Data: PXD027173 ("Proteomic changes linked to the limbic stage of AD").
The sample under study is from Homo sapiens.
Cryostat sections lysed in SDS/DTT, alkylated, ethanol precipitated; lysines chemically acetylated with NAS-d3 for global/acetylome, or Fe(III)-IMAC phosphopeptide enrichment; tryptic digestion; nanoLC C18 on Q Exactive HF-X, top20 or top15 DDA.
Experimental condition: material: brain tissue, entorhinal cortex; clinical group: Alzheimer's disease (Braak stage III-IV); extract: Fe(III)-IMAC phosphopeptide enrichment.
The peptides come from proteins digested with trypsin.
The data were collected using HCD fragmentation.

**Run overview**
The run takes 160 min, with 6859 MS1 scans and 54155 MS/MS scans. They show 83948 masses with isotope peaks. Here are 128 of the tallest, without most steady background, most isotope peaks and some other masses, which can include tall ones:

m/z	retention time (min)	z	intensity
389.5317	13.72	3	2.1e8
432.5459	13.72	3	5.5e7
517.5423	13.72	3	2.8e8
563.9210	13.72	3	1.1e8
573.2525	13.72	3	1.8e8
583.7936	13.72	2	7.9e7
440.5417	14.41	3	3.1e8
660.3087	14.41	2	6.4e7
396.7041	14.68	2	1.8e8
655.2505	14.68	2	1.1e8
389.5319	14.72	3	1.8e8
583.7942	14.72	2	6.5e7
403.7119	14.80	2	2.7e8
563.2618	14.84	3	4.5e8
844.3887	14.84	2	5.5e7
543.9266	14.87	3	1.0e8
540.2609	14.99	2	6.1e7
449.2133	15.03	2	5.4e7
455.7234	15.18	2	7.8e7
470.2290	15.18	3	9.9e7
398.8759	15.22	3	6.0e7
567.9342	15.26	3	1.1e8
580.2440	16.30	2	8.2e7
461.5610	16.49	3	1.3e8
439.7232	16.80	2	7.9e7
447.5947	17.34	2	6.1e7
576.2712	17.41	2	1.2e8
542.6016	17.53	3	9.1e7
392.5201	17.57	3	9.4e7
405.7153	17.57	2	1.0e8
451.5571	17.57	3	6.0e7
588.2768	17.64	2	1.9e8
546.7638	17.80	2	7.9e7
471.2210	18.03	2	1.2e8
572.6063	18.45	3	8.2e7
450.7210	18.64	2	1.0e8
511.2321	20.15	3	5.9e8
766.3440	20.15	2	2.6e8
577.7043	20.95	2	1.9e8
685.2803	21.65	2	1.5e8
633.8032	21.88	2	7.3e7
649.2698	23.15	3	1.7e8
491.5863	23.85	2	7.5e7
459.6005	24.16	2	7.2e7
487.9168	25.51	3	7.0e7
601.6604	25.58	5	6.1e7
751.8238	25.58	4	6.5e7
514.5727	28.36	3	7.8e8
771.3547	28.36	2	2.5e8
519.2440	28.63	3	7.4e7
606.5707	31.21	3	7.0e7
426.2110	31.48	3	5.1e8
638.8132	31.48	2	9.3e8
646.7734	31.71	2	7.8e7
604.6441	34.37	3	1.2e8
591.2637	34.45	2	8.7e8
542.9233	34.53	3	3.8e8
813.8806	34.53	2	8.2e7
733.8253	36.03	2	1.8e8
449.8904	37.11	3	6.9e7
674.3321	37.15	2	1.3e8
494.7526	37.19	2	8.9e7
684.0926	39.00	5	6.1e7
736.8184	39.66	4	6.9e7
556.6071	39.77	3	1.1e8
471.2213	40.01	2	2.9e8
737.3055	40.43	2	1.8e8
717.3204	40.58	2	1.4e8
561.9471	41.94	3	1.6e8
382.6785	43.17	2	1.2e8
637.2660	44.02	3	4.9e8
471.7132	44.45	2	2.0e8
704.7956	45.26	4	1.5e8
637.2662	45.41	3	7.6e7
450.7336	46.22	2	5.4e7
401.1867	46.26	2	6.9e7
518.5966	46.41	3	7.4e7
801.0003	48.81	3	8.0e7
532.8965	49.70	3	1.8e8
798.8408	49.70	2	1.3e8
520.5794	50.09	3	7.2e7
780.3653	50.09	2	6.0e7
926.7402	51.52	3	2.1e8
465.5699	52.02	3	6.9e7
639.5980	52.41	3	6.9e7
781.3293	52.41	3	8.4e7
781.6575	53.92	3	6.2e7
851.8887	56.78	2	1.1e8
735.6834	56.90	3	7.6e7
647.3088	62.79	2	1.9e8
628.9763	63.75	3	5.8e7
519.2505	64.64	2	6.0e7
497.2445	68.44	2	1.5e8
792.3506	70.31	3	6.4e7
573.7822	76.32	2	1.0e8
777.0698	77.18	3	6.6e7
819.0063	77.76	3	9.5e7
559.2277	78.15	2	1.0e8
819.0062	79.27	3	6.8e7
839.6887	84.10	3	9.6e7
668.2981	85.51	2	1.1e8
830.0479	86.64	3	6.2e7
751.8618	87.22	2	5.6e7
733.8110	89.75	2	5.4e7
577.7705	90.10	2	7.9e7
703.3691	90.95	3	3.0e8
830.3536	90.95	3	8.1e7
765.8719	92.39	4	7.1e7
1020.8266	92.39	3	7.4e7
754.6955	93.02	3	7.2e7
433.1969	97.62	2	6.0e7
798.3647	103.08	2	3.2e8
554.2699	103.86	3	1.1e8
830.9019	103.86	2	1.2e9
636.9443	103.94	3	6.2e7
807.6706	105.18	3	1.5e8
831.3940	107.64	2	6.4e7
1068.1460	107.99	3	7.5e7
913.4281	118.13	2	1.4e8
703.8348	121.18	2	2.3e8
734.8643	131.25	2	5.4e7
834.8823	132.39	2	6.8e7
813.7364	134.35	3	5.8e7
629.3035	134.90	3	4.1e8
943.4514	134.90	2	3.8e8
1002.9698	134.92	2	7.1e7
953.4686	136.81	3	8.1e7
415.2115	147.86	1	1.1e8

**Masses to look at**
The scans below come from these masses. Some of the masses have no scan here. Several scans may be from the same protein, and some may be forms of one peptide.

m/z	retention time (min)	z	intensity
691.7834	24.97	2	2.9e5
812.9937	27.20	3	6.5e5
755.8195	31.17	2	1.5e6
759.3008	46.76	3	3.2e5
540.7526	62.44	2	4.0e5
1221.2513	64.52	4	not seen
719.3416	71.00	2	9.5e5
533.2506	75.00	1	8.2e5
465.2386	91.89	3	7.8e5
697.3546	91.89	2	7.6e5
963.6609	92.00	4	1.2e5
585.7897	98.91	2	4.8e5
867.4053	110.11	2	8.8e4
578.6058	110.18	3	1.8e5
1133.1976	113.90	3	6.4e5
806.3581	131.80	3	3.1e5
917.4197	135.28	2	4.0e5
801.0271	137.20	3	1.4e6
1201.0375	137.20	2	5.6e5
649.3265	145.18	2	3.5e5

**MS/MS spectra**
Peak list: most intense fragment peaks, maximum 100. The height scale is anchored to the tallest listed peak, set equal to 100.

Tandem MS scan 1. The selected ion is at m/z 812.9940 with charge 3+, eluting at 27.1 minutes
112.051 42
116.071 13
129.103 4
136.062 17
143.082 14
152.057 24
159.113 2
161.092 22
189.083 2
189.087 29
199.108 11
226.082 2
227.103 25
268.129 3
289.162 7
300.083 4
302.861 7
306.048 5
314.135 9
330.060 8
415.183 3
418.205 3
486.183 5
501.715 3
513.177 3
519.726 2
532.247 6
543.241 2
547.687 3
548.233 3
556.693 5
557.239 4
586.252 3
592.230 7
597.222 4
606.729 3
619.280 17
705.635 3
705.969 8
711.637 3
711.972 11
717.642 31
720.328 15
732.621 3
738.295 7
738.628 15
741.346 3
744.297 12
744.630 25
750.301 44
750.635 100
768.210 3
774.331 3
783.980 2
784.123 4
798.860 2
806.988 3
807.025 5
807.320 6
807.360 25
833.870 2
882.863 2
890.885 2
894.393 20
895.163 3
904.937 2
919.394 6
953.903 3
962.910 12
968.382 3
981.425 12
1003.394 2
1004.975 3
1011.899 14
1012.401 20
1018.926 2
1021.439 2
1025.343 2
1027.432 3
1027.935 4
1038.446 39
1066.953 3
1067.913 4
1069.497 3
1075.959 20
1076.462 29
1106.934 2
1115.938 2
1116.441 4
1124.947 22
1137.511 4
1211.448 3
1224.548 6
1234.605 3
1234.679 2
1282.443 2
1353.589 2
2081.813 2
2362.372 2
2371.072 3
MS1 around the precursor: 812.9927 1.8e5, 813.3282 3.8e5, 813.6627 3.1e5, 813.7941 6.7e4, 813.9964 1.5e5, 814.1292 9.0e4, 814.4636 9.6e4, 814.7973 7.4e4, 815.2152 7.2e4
Peak assignments: 289.162 y_3, 418.205 y_4, 532.247 y_5, 619.280 y_6, 720.328 y_7, 807.360 y_8, 894.393 y_9, 981.425 y_10, 1038.446 y_11, 519.726 y_11^2, 1137.511 y_12, 1224.548 y_13, 1353.589 y_14, 741.346 y_15^2, 798.860 y_16^2, 968.382 y_19^2, 1011.899 y_20^2, 1124.947 y_22^2, 750.301 y_22^3, 783.980 y_23^3, 189.087 b_2, 415.183 b_4, 890.885 y_18-H3PO4^2, 919.394 y_19-H3PO4^2, 962.910 y_20-H3PO4^2, 1003.394 y_20-NH3^2, 1027.432 y_21-H3PO4^2, 1067.913 y_21-NH3^2, 1075.959 y_22-H3PO4^2, 1115.938 y_22-H2O^2, 1116.441 y_22-NH3^2, 268.129 b_3-H2O, 1282.443 b_12-H2O, 161.092 a_2, 806.988 precursor-H2O^3, 807.320 precursor-NH3^3, 314.135 internal PES, 486.183 internal PESGD, 750.635 y_22^3 13C, 1012.401 y_20^2 13C, 1027.935 y_21-H3PO4^2 13C, 1076.462 y_22-H3PO4^2 13C
Matches:
- STPESGDS(ph)DKESVGSSSTSNEGGR	near certain, 99%

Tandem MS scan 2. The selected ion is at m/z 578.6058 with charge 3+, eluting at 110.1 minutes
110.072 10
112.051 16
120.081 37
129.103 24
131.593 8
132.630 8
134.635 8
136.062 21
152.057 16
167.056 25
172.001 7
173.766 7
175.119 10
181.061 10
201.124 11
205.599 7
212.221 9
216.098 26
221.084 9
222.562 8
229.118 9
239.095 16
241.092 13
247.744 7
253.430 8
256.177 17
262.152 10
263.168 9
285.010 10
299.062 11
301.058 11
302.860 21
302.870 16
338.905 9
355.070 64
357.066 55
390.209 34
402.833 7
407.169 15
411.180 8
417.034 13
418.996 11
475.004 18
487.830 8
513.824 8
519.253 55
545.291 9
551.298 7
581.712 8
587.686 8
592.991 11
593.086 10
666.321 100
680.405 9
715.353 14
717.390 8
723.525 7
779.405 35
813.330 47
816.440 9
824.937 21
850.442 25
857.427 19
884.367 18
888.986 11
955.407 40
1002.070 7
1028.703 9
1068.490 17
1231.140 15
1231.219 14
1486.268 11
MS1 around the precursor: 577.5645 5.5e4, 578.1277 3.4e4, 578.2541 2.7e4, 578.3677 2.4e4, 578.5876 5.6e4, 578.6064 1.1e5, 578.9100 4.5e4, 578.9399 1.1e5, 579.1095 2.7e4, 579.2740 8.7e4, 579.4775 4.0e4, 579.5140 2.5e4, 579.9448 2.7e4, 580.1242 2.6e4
Peak assignments: 175.119 y_1, 262.152 y_2, 390.209 y_3, 519.253 y_4, 666.321 y_5, 779.405 y_6, 850.442 y_7, 256.177 b_2, 813.330 b_6, 407.169 b_6^2, 884.367 b_7, 955.407 b_8, 1068.490 b_9, 120.081 b_2-NH3^2, 715.353 b_6-H3PO4, 857.427 b_8-H3PO4, 216.098 internal QS
Matches:
- RVS(ph)FNEAALFEQSR	near certain, 99%

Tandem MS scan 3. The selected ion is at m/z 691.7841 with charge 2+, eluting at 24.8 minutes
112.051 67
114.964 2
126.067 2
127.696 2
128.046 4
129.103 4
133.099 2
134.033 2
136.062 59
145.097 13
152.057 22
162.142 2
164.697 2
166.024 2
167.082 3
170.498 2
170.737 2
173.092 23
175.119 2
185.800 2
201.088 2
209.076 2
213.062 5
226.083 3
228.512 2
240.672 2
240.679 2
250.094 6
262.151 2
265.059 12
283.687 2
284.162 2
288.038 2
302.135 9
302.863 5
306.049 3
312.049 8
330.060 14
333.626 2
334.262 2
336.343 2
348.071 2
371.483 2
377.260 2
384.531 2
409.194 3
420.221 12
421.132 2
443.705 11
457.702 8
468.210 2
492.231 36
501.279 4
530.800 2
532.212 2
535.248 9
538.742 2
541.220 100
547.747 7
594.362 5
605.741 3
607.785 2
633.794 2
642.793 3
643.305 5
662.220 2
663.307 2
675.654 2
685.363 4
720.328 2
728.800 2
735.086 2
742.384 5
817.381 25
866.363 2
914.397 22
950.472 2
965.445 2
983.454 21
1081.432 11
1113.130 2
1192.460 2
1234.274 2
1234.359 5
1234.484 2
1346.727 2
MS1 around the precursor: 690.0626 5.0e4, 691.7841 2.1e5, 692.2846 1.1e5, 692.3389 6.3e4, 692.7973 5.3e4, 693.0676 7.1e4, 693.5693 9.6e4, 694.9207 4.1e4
Peak assignments: 175.119 y_1, 262.151 y_2, 420.221 y_4, 535.248 y_5, 663.307 y_6, 720.328 y_7, 817.381 y_8, 409.194 y_8^2, 1081.432 y_10, 541.220 y_10^2, 605.741 y_11^2, 173.092 b_2, 302.135 b_3, 443.705 y_9-H3PO4^2, 983.454 y_10-H3PO4, 492.231 y_10-H3PO4^2, 532.212 y_10-H2O^2, 1192.460 y_11-H2O, 468.210 b_5-H3PO4, 145.097 a_2, 642.793 precursor-H3PO4^2, 201.088 internal AE, 265.059 internal PS(ph), 662.220 internal PS(ph)PGQD
Matches:
- TAEPS(ph)PGQDGTSR	near certain, 99%

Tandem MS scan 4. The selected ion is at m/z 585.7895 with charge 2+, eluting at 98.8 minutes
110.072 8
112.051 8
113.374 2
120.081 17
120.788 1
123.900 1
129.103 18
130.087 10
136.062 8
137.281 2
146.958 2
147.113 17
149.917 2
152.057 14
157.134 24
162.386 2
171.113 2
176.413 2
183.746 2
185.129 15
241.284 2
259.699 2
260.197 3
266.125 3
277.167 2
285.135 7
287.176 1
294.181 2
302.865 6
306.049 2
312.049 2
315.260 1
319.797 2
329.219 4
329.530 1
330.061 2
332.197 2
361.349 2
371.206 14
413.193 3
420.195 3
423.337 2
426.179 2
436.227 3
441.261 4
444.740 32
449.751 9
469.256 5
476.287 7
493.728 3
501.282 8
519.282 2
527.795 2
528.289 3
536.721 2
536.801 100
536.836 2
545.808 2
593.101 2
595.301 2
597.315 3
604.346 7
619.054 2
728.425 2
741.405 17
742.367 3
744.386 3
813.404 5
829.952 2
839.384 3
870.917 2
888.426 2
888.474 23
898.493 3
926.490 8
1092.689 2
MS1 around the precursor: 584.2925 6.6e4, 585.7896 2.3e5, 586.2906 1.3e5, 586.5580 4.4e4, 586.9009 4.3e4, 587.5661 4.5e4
Peak assignments: 147.113 y_1, 260.197 y_2, 839.384 y_6, 420.195 y_6^2, 493.728 y_7^2, 185.129 b_2, 332.197 b_3, 469.256 b_4, 597.315 b_5, 744.386 b_6, 129.103 y_1-H2O, 130.087 y_1-NH3, 329.219 y_3-H3PO4, 476.287 y_4-H3PO4, 604.346 y_5-H3PO4, 741.405 y_6-H3PO4, 371.206 y_6-H3PO4^2, 888.474 y_7-H3PO4, 444.740 y_7-H3PO4^2, 501.282 y_8-H3PO4^2, 813.404 b_7-H3PO4, 926.490 b_8-H3PO4, 157.134 a_2, 441.261 a_4, 536.801 precursor-H3PO4^2, 266.125 internal HQ, 285.135 internal FH, 413.193 internal FHQ, 110.072 imm(H), 120.081 imm(F)
Matches:
- ALFHQFS(ph)LK	near certain, 99%

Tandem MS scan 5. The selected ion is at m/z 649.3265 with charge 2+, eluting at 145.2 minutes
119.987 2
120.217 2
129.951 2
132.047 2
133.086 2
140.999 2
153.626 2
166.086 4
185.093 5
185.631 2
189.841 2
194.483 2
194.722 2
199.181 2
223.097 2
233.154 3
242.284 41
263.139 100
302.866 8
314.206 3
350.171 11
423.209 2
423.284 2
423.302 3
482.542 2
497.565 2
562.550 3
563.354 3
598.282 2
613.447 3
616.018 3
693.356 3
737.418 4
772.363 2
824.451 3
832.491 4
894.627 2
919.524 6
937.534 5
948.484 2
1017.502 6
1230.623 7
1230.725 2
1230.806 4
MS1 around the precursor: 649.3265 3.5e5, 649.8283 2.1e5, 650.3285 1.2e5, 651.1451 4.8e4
Peak assignments: 166.086 y_1, 263.139 y_2, 350.171 y_3, 948.484 b_9, 563.354 b_6-H3PO4, 737.418 b_8-H3PO4, 937.534 b_10-H3PO4, 1017.502 b_10-H2O, 199.181 a_2, 185.093 internal PS
Matches:
- LLLGS(ph)PSSLSPF	likely, 70%
- LLLGSPS(ph)SLSPF	long shot, 10%
- LLLGSPSS(ph)LSPF	long shot, 5%

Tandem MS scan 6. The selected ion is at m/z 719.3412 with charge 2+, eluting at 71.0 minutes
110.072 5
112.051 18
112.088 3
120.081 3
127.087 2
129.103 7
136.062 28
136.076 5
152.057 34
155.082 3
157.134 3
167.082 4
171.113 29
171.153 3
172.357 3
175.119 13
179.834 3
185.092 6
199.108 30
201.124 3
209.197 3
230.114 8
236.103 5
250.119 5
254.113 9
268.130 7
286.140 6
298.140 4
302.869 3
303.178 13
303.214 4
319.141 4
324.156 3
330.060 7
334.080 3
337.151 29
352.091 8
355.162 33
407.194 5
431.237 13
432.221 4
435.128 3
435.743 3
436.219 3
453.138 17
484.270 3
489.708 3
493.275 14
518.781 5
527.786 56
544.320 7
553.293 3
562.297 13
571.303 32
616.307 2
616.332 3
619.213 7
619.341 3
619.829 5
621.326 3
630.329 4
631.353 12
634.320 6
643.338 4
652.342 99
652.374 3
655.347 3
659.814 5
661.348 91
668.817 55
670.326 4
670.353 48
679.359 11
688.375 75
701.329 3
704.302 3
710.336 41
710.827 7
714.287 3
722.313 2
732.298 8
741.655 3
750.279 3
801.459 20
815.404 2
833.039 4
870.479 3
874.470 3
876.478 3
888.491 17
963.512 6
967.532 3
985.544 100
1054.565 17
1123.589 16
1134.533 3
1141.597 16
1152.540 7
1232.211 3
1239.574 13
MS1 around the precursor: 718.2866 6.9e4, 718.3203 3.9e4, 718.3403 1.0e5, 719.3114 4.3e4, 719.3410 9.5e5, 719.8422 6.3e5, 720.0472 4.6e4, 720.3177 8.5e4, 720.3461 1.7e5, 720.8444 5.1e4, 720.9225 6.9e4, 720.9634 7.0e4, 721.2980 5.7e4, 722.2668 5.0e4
Peak assignments: 175.119 y_1, 303.178 y_2, 431.237 y_3, 544.320 y_4, 631.353 y_5, 688.375 y_6, 801.459 y_7, 888.491 y_8, 985.544 y_9, 493.275 y_9^2, 1152.540 y_10, 1239.574 y_11, 668.817 y_12^2, 199.108 b_2, 286.140 b_3, 453.138 b_4, 870.479 y_8-H2O, 435.743 y_8-H2O^2, 967.532 y_9-H2O, 484.270 y_9-H2O^2, 1054.565 y_10-H3PO4, 1134.533 y_10-H2O, 527.786 y_10-H3PO4^2, 1141.597 y_11-H3PO4, 571.303 y_11-H3PO4^2, 619.829 y_12-H3PO4^2, 659.814 y_12-H2O^2, 268.130 b_3-H2O, 355.162 b_4-H3PO4, 435.128 b_4-H2O, 619.213 b_6-H2O, 732.298 b_7-H2O, 171.113 a_2, 670.353 precursor-H3PO4^2, 710.336 precursor-H2O^2, 710.827 precursor-NH3^2, 167.082 internal PS-H2O, 185.092 internal PS, 201.124 internal SL, 334.080 internal PSS(ph)-H2O, 352.091 internal PSS(ph), 112.088 imm(R-NH3)
Matches:
- TPSS(ph)PSLGSLQQR	near certain, 99%

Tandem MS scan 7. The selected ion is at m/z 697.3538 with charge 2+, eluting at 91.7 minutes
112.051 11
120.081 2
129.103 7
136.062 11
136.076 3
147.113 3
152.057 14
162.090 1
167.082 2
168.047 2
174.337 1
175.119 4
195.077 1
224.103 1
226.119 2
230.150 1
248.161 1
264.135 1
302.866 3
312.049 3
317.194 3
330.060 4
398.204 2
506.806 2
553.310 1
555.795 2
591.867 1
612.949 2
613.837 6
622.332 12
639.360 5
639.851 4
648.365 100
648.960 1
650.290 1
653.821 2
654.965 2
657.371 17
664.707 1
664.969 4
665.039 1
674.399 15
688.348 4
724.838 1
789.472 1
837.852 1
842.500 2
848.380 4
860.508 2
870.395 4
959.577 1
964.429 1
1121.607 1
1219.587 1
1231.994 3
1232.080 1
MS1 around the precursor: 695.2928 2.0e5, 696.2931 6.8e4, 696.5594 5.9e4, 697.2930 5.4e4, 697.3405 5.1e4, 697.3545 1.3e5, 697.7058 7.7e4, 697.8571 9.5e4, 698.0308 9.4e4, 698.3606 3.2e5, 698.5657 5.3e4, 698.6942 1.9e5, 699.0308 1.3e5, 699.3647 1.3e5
Peak assignments: 175.119 y_1, 317.194 y_3, 674.399 y_6, 555.795 y_9^2, 553.310 b_5, 964.429 b_8, 1219.587 b_11, 657.371 y_6-NH3, 506.806 y_9-H3PO4^2, 622.332 b_6-H3PO4, 1121.607 b_11-H3PO4, 648.365 precursor-H3PO4^2, 688.348 precursor-H2O^2, 120.081 imm(F)
Matches:
- PADRLS(ph)PFLAAR	near certain, 99%

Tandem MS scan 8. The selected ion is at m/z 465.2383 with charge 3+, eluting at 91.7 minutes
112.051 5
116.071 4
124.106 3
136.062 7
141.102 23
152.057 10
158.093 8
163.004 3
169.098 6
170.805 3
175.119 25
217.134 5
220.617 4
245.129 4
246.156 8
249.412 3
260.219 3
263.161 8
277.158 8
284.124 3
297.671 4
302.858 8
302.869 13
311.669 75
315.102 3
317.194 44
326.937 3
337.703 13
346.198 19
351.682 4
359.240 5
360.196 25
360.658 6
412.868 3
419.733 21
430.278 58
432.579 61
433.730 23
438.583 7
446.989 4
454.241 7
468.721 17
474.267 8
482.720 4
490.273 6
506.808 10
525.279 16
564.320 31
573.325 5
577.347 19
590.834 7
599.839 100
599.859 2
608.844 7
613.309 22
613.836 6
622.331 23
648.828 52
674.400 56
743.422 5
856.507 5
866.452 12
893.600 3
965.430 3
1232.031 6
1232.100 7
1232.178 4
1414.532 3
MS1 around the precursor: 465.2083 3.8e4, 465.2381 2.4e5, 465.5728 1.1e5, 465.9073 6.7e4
Same neutral mass as scan 7, in a different charge state and at about the same time. Recurring here: scan 7's y_1, y_3 and y_6.
Peak assignments: 175.119 y_1, 246.156 y_2, 317.194 y_3, 430.278 y_4, 577.347 y_5, 674.400 y_6, 337.703 y_6^2, 613.309 y_10^2, 648.828 y_11^2, 169.098 b_2, 284.124 b_3, 220.617 b_4^2, 277.158 b_5^2, 360.658 b_6^2, 482.720 b_8^2, 158.093 y_1-NH3, 743.422 y_7-H3PO4, 856.507 y_8-H3PO4, 506.808 y_9-H3PO4^2, 564.320 y_10-H3PO4^2, 599.839 y_11-H3PO4^2, 622.331 b_6-H3PO4, 311.669 b_6-H3PO4^2, 360.196 b_7-H3PO4^2, 866.452 b_8-H3PO4, 433.730 b_8-H3PO4^2, 490.273 b_9-H3PO4^2, 141.102 a_2, 432.579 precursor-H3PO4^3, 217.134 internal PF-CO, 245.129 internal PF
Matches:
- PADRLS(ph)PFLAAR	near certain, 99%

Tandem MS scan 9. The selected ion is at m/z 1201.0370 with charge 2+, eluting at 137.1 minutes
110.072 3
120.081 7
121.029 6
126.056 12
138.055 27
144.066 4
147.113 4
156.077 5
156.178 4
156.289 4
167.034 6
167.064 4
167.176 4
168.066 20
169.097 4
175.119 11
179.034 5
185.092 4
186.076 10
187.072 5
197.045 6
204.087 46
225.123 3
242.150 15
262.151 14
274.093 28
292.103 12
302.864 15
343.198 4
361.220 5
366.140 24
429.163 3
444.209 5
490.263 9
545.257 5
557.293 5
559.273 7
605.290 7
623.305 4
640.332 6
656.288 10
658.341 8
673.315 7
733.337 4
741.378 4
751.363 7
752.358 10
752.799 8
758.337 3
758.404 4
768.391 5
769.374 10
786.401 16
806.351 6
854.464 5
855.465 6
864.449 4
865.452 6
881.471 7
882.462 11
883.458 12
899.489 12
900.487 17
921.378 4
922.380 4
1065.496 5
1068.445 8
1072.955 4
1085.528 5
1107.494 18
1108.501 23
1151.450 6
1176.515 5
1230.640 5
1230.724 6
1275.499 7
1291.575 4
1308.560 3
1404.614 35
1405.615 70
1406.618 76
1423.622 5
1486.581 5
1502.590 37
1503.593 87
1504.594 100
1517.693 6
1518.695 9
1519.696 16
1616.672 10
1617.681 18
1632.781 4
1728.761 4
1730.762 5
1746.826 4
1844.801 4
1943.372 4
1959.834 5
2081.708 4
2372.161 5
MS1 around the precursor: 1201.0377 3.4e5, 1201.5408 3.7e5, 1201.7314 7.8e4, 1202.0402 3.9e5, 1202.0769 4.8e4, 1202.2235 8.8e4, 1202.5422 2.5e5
Peak assignments: 175.119 y_1, 262.151 y_2, 361.220 y_3, 490.263 y_4, 605.290 y_5, 752.358 y_6, 1107.494 y_9, 1502.590 y_12, 1728.761 y_14, 242.150 b_2, 343.198 b_3, 559.273 b_5, 673.315 b_6, 786.401 b_7, 899.489 b_8, 1176.515 y_10-H3PO4, 1404.614 y_12-H3PO4, 1517.693 y_13-H3PO4, 225.123 b_2-NH3, 656.288 b_6-NH3, 768.391 b_7-H2O, 769.374 b_7-NH3, 881.471 b_8-H2O, 882.462 b_8-NH3, 758.404 a_7, 444.209 internal TDNL, 120.081 imm(F), 1108.501 y_9 13C, 1518.695 y_13-H3PO4 13C
Matches:
- LQTTDNLLPMS(ph)PEEFDEVSR	near certain, 99%

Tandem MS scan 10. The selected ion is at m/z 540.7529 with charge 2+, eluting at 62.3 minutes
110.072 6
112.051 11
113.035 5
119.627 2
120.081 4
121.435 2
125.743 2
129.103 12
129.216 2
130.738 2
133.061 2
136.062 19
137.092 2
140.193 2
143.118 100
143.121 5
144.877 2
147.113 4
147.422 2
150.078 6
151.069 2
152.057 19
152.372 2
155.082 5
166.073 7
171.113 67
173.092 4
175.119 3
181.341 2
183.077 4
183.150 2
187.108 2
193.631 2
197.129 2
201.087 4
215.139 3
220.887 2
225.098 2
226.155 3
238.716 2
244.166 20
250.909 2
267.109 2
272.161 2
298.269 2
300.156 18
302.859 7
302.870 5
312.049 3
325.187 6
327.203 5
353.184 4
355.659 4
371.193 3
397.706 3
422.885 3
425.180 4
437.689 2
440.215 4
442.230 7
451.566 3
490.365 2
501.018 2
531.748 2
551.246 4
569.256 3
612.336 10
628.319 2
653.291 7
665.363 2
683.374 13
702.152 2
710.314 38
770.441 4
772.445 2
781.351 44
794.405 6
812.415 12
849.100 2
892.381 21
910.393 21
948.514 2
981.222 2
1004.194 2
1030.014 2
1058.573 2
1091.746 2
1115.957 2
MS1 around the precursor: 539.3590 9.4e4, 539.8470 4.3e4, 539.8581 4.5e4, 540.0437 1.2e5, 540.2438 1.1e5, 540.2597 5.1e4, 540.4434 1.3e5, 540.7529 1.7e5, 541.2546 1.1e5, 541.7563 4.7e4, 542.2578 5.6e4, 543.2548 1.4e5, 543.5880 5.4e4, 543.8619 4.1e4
Peak assignments: 147.113 y_1, 244.166 y_2, 425.180 y_3, 653.291 y_5, 710.314 y_6, 355.659 y_6^2, 781.351 y_7, 910.393 y_8, 171.113 b_2, 300.156 b_3, 371.193 b_4, 129.103 y_1-H2O, 226.155 y_2-H2O, 327.203 y_3-H3PO4, 442.230 y_4-H3PO4, 612.336 y_6-H3PO4, 683.374 y_7-H3PO4, 812.415 y_8-H3PO4, 892.381 y_8-H2O, 353.184 b_4-H2O, 143.118 a_2, 272.161 a_3, 531.748 precursor-H2O^2, 173.092 internal EA-CO, 183.077 internal EA-H2O, 201.087 internal EA
Matches:
- GLEAGLDT(ph)PK	near certain, 99%

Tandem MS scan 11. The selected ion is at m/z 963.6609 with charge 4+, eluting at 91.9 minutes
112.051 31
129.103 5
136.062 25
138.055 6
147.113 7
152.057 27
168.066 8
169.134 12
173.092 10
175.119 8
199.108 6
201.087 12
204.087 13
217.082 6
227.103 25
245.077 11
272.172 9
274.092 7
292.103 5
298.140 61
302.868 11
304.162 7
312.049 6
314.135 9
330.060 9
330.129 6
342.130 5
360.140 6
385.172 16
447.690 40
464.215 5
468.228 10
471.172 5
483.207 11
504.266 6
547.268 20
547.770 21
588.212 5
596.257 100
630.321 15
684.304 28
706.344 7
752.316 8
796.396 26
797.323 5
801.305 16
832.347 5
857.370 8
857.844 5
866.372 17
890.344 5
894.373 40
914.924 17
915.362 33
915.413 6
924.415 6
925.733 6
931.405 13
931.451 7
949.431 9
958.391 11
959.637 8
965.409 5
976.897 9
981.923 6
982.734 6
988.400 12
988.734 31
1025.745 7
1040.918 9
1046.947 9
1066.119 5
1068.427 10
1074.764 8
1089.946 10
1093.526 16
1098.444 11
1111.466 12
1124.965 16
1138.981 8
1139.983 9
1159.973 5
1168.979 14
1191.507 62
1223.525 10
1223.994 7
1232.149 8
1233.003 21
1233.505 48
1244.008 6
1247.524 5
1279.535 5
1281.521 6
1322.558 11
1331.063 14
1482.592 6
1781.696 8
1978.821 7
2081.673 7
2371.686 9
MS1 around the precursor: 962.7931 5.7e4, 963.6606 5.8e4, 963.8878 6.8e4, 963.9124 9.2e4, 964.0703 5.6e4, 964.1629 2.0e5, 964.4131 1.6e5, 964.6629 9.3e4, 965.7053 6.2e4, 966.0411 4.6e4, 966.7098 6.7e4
Peak assignments: 175.119 y_1, 304.162 y_2, 630.321 y_5, 797.323 y_6, 894.373 y_7, 447.690 y_7^2, 965.409 y_8, 483.207 y_8^2, 1191.507 y_10, 596.257 y_10^2, 217.082 b_2, 314.135 b_3, 385.172 b_4, 684.304 b_7, 981.923 b_18^2, 1233.003 b_22^2, 1281.521 b_23^2, 1331.063 b_24^2, 796.396 y_7-H3PO4, 1093.526 y_10-H3PO4, 547.268 y_10-H3PO4^2, 464.215 b_5-H2O, 1159.973 b_21-NH3^2, 1223.994 b_22-H2O^2, 1322.558 b_24-NH3^2, 298.140 internal PEA, 342.130 internal DEP, 468.228 internal PAPMA, 471.172 internal EDEP, 547.770 y_10-H3PO4^2 13C, 1233.505 b_22^2 13C
Matches:
- TDPAPMAPPPRGEEEEEEEEDEPVPEAPS(ph)PTQER	very likely, 90%

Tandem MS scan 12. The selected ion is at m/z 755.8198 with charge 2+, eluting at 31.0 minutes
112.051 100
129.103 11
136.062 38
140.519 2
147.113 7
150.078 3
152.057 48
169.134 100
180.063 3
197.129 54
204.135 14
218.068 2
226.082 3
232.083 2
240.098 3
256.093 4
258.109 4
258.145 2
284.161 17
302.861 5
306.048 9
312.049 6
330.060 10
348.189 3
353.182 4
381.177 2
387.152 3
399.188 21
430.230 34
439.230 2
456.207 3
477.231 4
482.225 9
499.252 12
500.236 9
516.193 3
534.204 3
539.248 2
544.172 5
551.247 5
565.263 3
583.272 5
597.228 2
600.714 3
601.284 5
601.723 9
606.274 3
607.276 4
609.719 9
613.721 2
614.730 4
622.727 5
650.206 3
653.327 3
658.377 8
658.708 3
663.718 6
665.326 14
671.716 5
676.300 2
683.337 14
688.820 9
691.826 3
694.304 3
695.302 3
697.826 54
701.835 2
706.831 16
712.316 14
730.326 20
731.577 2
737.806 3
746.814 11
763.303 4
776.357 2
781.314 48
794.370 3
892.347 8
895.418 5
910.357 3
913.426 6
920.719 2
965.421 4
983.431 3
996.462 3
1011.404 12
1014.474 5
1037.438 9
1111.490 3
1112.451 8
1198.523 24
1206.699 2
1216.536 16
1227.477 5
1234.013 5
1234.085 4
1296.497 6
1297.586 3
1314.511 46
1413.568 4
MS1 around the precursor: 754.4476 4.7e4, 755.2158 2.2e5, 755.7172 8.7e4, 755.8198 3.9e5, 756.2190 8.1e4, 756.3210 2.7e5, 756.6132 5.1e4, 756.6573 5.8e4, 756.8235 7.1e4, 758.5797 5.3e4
Peak assignments: 147.113 y_1, 204.135 y_2, 430.230 y_4, 597.228 y_5, 781.314 y_7, 910.357 y_8, 1011.404 y_9, 1112.451 y_10, 1227.477 y_11, 1314.511 y_12, 1413.568 y_13, 197.129 b_2, 284.161 b_3, 399.188 b_4, 500.236 b_5, 601.284 b_6, 730.326 b_7, 129.103 y_1-H2O, 499.252 y_5-H3PO4, 683.337 y_7-H3PO4, 763.303 y_7-H2O, 892.347 y_8-H2O, 913.426 y_9-H3PO4, 1014.474 y_10-H3PO4, 1216.536 y_12-H3PO4, 1296.497 y_12-H2O, 381.177 b_4-H2O, 482.225 b_5-H2O, 583.272 b_6-H2O, 712.316 b_7-H2O, 983.431 b_10-H3PO4, 169.134 a_2, 706.831 precursor-H3PO4^2, 746.814 precursor-H2O^2
Matches:
- PVSDTTEPSS(ph)PEGK	near certain, 99%

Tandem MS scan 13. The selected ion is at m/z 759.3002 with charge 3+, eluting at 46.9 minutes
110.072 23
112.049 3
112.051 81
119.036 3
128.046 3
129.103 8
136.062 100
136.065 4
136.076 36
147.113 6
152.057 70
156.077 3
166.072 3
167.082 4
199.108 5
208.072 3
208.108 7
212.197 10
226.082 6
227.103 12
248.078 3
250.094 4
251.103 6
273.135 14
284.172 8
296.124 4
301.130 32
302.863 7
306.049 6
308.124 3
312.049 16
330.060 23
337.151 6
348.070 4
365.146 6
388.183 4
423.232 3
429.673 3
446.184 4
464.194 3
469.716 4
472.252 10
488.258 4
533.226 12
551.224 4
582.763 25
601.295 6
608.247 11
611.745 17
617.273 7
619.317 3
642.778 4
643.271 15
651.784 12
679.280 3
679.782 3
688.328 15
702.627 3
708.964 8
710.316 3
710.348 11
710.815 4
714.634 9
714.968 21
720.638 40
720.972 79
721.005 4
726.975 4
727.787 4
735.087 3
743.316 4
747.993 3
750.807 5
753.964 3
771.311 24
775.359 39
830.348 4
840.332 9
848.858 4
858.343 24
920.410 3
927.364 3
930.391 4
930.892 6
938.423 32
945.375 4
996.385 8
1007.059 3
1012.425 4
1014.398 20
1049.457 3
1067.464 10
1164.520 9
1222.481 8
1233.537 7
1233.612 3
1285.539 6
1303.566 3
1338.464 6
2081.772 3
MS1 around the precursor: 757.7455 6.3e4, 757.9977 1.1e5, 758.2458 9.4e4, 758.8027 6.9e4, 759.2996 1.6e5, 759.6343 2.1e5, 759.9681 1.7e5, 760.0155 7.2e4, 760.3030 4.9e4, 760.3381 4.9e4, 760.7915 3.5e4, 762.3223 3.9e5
Peak assignments: 147.113 y_1, 284.172 y_2, 472.252 y_4, 601.295 y_5, 688.328 y_6, 775.359 y_7, 388.183 y_7^2, 938.423 y_8, 469.716 y_8^2, 1067.464 y_9, 1164.520 y_10, 582.763 y_10^2, 301.130 b_2, 464.194 b_3, 551.224 b_4, 608.247 b_5, 771.311 b_6, 858.343 b_7, 429.673 b_7^2, 945.375 b_8, 1338.464 b_11, 129.103 y_1-H2O, 920.410 y_8-H2O, 1049.457 y_9-H2O, 1233.537 y_11-H3PO4, 617.273 y_11-H3PO4^2, 446.184 b_3-H2O, 840.332 b_7-H2O, 927.364 b_8-H2O, 1014.398 b_9-H3PO4, 273.135 a_2, 743.316 a_6, 830.348 a_7, 308.124 internal YSG, 110.072 imm(H), 136.076 imm(Y)
Matches:
- HYYSGYSSS(ph)PEYSSESTHK	near certain, 99%

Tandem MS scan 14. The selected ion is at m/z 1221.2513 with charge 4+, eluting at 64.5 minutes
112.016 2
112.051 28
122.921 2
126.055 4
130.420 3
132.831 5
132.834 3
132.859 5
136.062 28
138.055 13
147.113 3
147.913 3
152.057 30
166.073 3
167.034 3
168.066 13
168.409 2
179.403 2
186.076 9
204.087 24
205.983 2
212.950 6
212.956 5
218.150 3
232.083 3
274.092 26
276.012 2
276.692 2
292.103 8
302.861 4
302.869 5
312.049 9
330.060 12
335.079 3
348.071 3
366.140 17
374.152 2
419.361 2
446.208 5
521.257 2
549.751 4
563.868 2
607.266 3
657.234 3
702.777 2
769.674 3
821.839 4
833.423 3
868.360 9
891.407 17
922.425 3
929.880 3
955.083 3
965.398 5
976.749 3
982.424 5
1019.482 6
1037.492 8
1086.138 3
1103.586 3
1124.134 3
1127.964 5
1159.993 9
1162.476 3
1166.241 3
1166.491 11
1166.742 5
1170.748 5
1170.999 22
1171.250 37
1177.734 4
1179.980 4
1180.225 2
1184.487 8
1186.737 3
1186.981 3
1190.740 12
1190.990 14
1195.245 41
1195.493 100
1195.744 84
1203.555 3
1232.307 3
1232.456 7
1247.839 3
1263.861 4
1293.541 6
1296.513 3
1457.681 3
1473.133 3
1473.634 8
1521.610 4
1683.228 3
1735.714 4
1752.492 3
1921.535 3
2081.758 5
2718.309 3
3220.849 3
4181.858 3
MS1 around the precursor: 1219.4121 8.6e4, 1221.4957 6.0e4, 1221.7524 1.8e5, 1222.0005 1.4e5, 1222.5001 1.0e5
Peak assignments: nothing assigned
Matches: no reliable match

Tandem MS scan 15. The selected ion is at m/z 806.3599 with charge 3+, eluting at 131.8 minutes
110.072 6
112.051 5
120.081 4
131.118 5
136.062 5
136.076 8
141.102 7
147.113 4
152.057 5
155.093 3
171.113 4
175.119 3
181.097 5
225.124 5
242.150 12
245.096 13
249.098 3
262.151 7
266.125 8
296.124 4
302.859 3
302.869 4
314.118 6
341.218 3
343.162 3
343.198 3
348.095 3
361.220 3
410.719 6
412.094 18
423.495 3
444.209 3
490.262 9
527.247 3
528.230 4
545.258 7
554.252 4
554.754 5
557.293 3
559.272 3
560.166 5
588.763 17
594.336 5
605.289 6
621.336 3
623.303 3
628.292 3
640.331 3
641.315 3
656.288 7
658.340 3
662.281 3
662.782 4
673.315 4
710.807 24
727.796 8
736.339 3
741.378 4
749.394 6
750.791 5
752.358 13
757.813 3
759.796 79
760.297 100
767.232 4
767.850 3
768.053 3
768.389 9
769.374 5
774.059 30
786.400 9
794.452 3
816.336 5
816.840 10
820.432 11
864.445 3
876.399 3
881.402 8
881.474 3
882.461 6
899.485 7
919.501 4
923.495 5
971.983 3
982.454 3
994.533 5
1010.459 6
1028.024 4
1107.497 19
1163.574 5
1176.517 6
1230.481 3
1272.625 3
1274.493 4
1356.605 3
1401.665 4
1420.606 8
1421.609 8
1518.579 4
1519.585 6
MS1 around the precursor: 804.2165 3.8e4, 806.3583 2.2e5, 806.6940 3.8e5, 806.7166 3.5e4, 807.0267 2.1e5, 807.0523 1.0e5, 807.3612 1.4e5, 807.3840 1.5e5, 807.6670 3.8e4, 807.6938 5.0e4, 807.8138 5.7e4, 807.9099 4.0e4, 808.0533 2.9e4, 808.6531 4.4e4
Relative to scan 9, this peptide measures about 16.00 Da heavier. Recurring here: that scan's b_8, y_1, y_2, y_3, y_4, y_5, y_6 and y_9. Moved by the same mass: that scan's y_12 to 1518.579.
Peak assignments: 175.119 y_1, 262.151 y_2, 361.220 y_3, 490.262 y_4, 605.289 y_5, 752.358 y_6, 881.402 y_7, 1107.497 y_9, 554.252 y_9^2, 1274.493 y_10, 1518.579 y_12, 759.796 y_12^2, 816.336 y_13^2, 242.150 b_2, 343.198 b_3, 559.272 b_5, 673.315 b_6, 786.400 b_7, 899.485 b_8, 1176.517 y_10-H3PO4, 588.763 y_10-H3PO4^2, 662.281 y_11-H3PO4^2, 1420.606 y_12-H3PO4, 710.807 y_12-H3PO4^2, 727.796 y_12-CH4SO^2, 750.791 y_12-H2O^2, 225.124 b_2-NH3, 656.288 b_6-NH3, 768.389 b_7-H2O, 769.374 b_7-NH3, 881.474 b_8-H2O, 882.461 b_8-NH3, 245.096 internal PM(ox), 341.218 internal NLL, 343.162 internal DNL, 412.094 internal PM(ox)S(ph), 444.209 internal TDNL, 767.232 internal PM(ox)S(ph)PEE, 120.081 imm(F), 554.754 y_9^2 13C, 662.782 y_11-H3PO4^2 13C, 760.297 y_12^2 13C, 1421.609 y_12-H3PO4 13C, 1519.585 y_12 13C
Matches:
- LQTTDNLLPM(ox)S(ph)PEEFDEVSR	near certain, 99%

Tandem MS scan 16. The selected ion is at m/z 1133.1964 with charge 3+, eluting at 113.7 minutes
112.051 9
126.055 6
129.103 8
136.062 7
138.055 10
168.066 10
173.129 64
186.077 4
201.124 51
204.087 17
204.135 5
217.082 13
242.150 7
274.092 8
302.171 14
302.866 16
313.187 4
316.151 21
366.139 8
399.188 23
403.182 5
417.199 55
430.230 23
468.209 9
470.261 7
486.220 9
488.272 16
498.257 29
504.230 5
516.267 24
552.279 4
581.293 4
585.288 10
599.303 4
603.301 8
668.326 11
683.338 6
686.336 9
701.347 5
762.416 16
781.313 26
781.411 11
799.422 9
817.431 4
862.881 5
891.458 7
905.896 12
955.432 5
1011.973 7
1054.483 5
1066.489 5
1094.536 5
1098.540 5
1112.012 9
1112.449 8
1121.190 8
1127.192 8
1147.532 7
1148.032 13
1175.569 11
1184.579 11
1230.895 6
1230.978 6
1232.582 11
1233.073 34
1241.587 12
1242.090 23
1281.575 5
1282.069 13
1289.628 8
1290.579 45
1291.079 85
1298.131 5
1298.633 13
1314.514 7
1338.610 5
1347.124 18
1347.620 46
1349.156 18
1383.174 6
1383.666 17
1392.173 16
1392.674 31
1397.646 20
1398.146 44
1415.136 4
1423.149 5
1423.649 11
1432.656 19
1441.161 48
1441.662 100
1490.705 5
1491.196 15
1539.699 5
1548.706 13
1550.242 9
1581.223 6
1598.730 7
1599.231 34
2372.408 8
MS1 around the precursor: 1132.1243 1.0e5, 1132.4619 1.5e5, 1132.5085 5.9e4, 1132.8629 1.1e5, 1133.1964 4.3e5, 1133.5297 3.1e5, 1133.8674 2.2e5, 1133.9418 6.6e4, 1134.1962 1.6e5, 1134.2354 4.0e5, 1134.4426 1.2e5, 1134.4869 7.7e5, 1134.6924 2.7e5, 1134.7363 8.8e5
Peak assignments: 204.135 y_2, 430.230 y_4, 781.313 y_7, 1112.449 y_10, 1314.514 y_12, 905.896 y_17^2, 955.432 y_18^2, 1011.973 y_19^2, 1112.012 y_21^2, 1147.532 y_22^2, 1233.073 y_24^2, 1290.579 y_25^2, 1347.124 y_26^2, 1397.646 y_27^2, 1441.161 y_28^2, 1490.705 y_29^2, 1598.730 y_31^2, 201.124 b_2, 302.171 b_3, 417.199 b_4, 516.267 b_5, 603.301 b_6, 817.431 b_8, 129.103 y_1-H2O, 316.151 y_3-NH3, 683.338 y_7-H3PO4, 1098.540 y_22-H3PO4^2, 1241.587 y_25-H3PO4^2, 1281.575 y_25-H2O^2, 1282.069 y_25-NH3^2, 1298.131 y_26-H3PO4^2, 1338.610 y_26-NH3^2, 1432.656 y_28-NH3^2, 1539.699 y_30-NH3^2, 399.188 b_4-H2O, 498.257 b_5-H2O, 585.288 b_6-H2O, 686.336 b_7-H2O, 799.422 b_8-H2O, 1184.579 b_24-H2O^2, 1392.173 b_28-NH3^2, 173.129 a_2, 488.272 a_5, 1127.192 precursor-NH3^3, 217.082 internal TD, 403.182 internal TDVS, 1148.032 y_22^2 13C, 1242.090 y_25-H3PO4^2 13C, 1291.079 y_25^2 13C, 1298.633 y_26-H3PO4^2 13C, 1347.620 y_26^2 13C, 1392.674 b_28-NH3^2 13C, 1398.146 y_27^2 13C, 1441.662 y_28^2 13C, 1491.196 y_29^2 13C, 1599.231 y_31^2 13C
Matches:
- TVTDVSTIDGNAAELVSGRPVSDTTEPSS(ph)PEGK via the M+1 peak	likely, 65%
- TVTDVSTIDGNAAELVSGRPVSDTTEPS(ph)SPEGK via the M+1 peak	long shot, 25%
- TVTDVSTIDGNAAELVSGRPVSDTT(ph)EPSSPEGK via the M+1 peak	long shot, 5%

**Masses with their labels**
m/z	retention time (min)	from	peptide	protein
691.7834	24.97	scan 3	TAEPS(ph)PGQDGTSR	PALM2AKAP2 (or a close relative)
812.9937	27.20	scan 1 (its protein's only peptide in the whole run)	STPESGDS(ph)DKESVGSSSTSNEGGR	OTUD7B (rests on one peptide)
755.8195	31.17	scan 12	PVSDTTEPSS(ph)PEGK	PALM2AKAP2 (or a close relative)
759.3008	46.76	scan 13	HYYSGYSSS(ph)PEYSSESTHK	ELFN2
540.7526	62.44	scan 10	GLEAGLDT(ph)PK	ELFN2
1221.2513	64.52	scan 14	unassigned	-
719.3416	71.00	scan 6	TPSS(ph)PSLGSLQQR	CLIP3
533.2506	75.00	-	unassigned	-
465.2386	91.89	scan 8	PADRLS(ph)PFLAAR	TBC1D24
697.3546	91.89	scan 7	PADRLS(ph)PFLAAR	TBC1D24
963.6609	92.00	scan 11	TDPAPMAPPPRGEEEEEEEEDEPVPEAPS(ph)PTQER	CLIP3
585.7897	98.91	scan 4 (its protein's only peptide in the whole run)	ALFHQFS(ph)LK	RAPGEF5 (rests on one peptide)
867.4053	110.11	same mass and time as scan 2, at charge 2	RVS(ph)FNEAALFEQSR	CBARP
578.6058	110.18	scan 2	RVS(ph)FNEAALFEQSR	CBARP
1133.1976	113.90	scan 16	TVTDVSTIDGNAAELVSGRPVSDTTEPSS(ph)PEGK via the M+1 peak (site uncertain)	PALM2AKAP2 (or a close relative)
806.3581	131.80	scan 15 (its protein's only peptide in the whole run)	LQTTDNLLPM(ox)S(ph)PEEFDEVSR	STAT1 (rests on one peptide)
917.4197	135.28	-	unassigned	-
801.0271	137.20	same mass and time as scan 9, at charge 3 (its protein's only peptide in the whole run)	LQTTDNLLPMS(ph)PEEFDEVSR	STAT1 (rests on one peptide)
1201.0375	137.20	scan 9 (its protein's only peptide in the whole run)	LQTTDNLLPMS(ph)PEEFDEVSR	STAT1 (rests on one peptide)
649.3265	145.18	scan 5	LLLGS(ph)PSSLSPF (site uncertain)	BCL11A

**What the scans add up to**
- Scans 3, 12 and 16: 3 peptides of Isoform 6 of PALM2-AKAP2 fusion protein (PALM2AKAP2, Q9Y2D5-8). These scans cover residues 151-163 and 355-387 of its 411 residues. Each could also come from a close relative.
- Scans 6 and 11: 2 peptides of CAP-Gly domain-containing linker protein 3 (CLIP3, Q96DZ5). These scans cover residues 4-37 and 399-411 of its 547 residues.
- Scans 10 and 13: 2 peptides of Protein phosphatase 1 regulatory subunit 29 (ELFN2, Q5R3F8). These scans cover residues 486-495 and 750-768 of its 820 residues.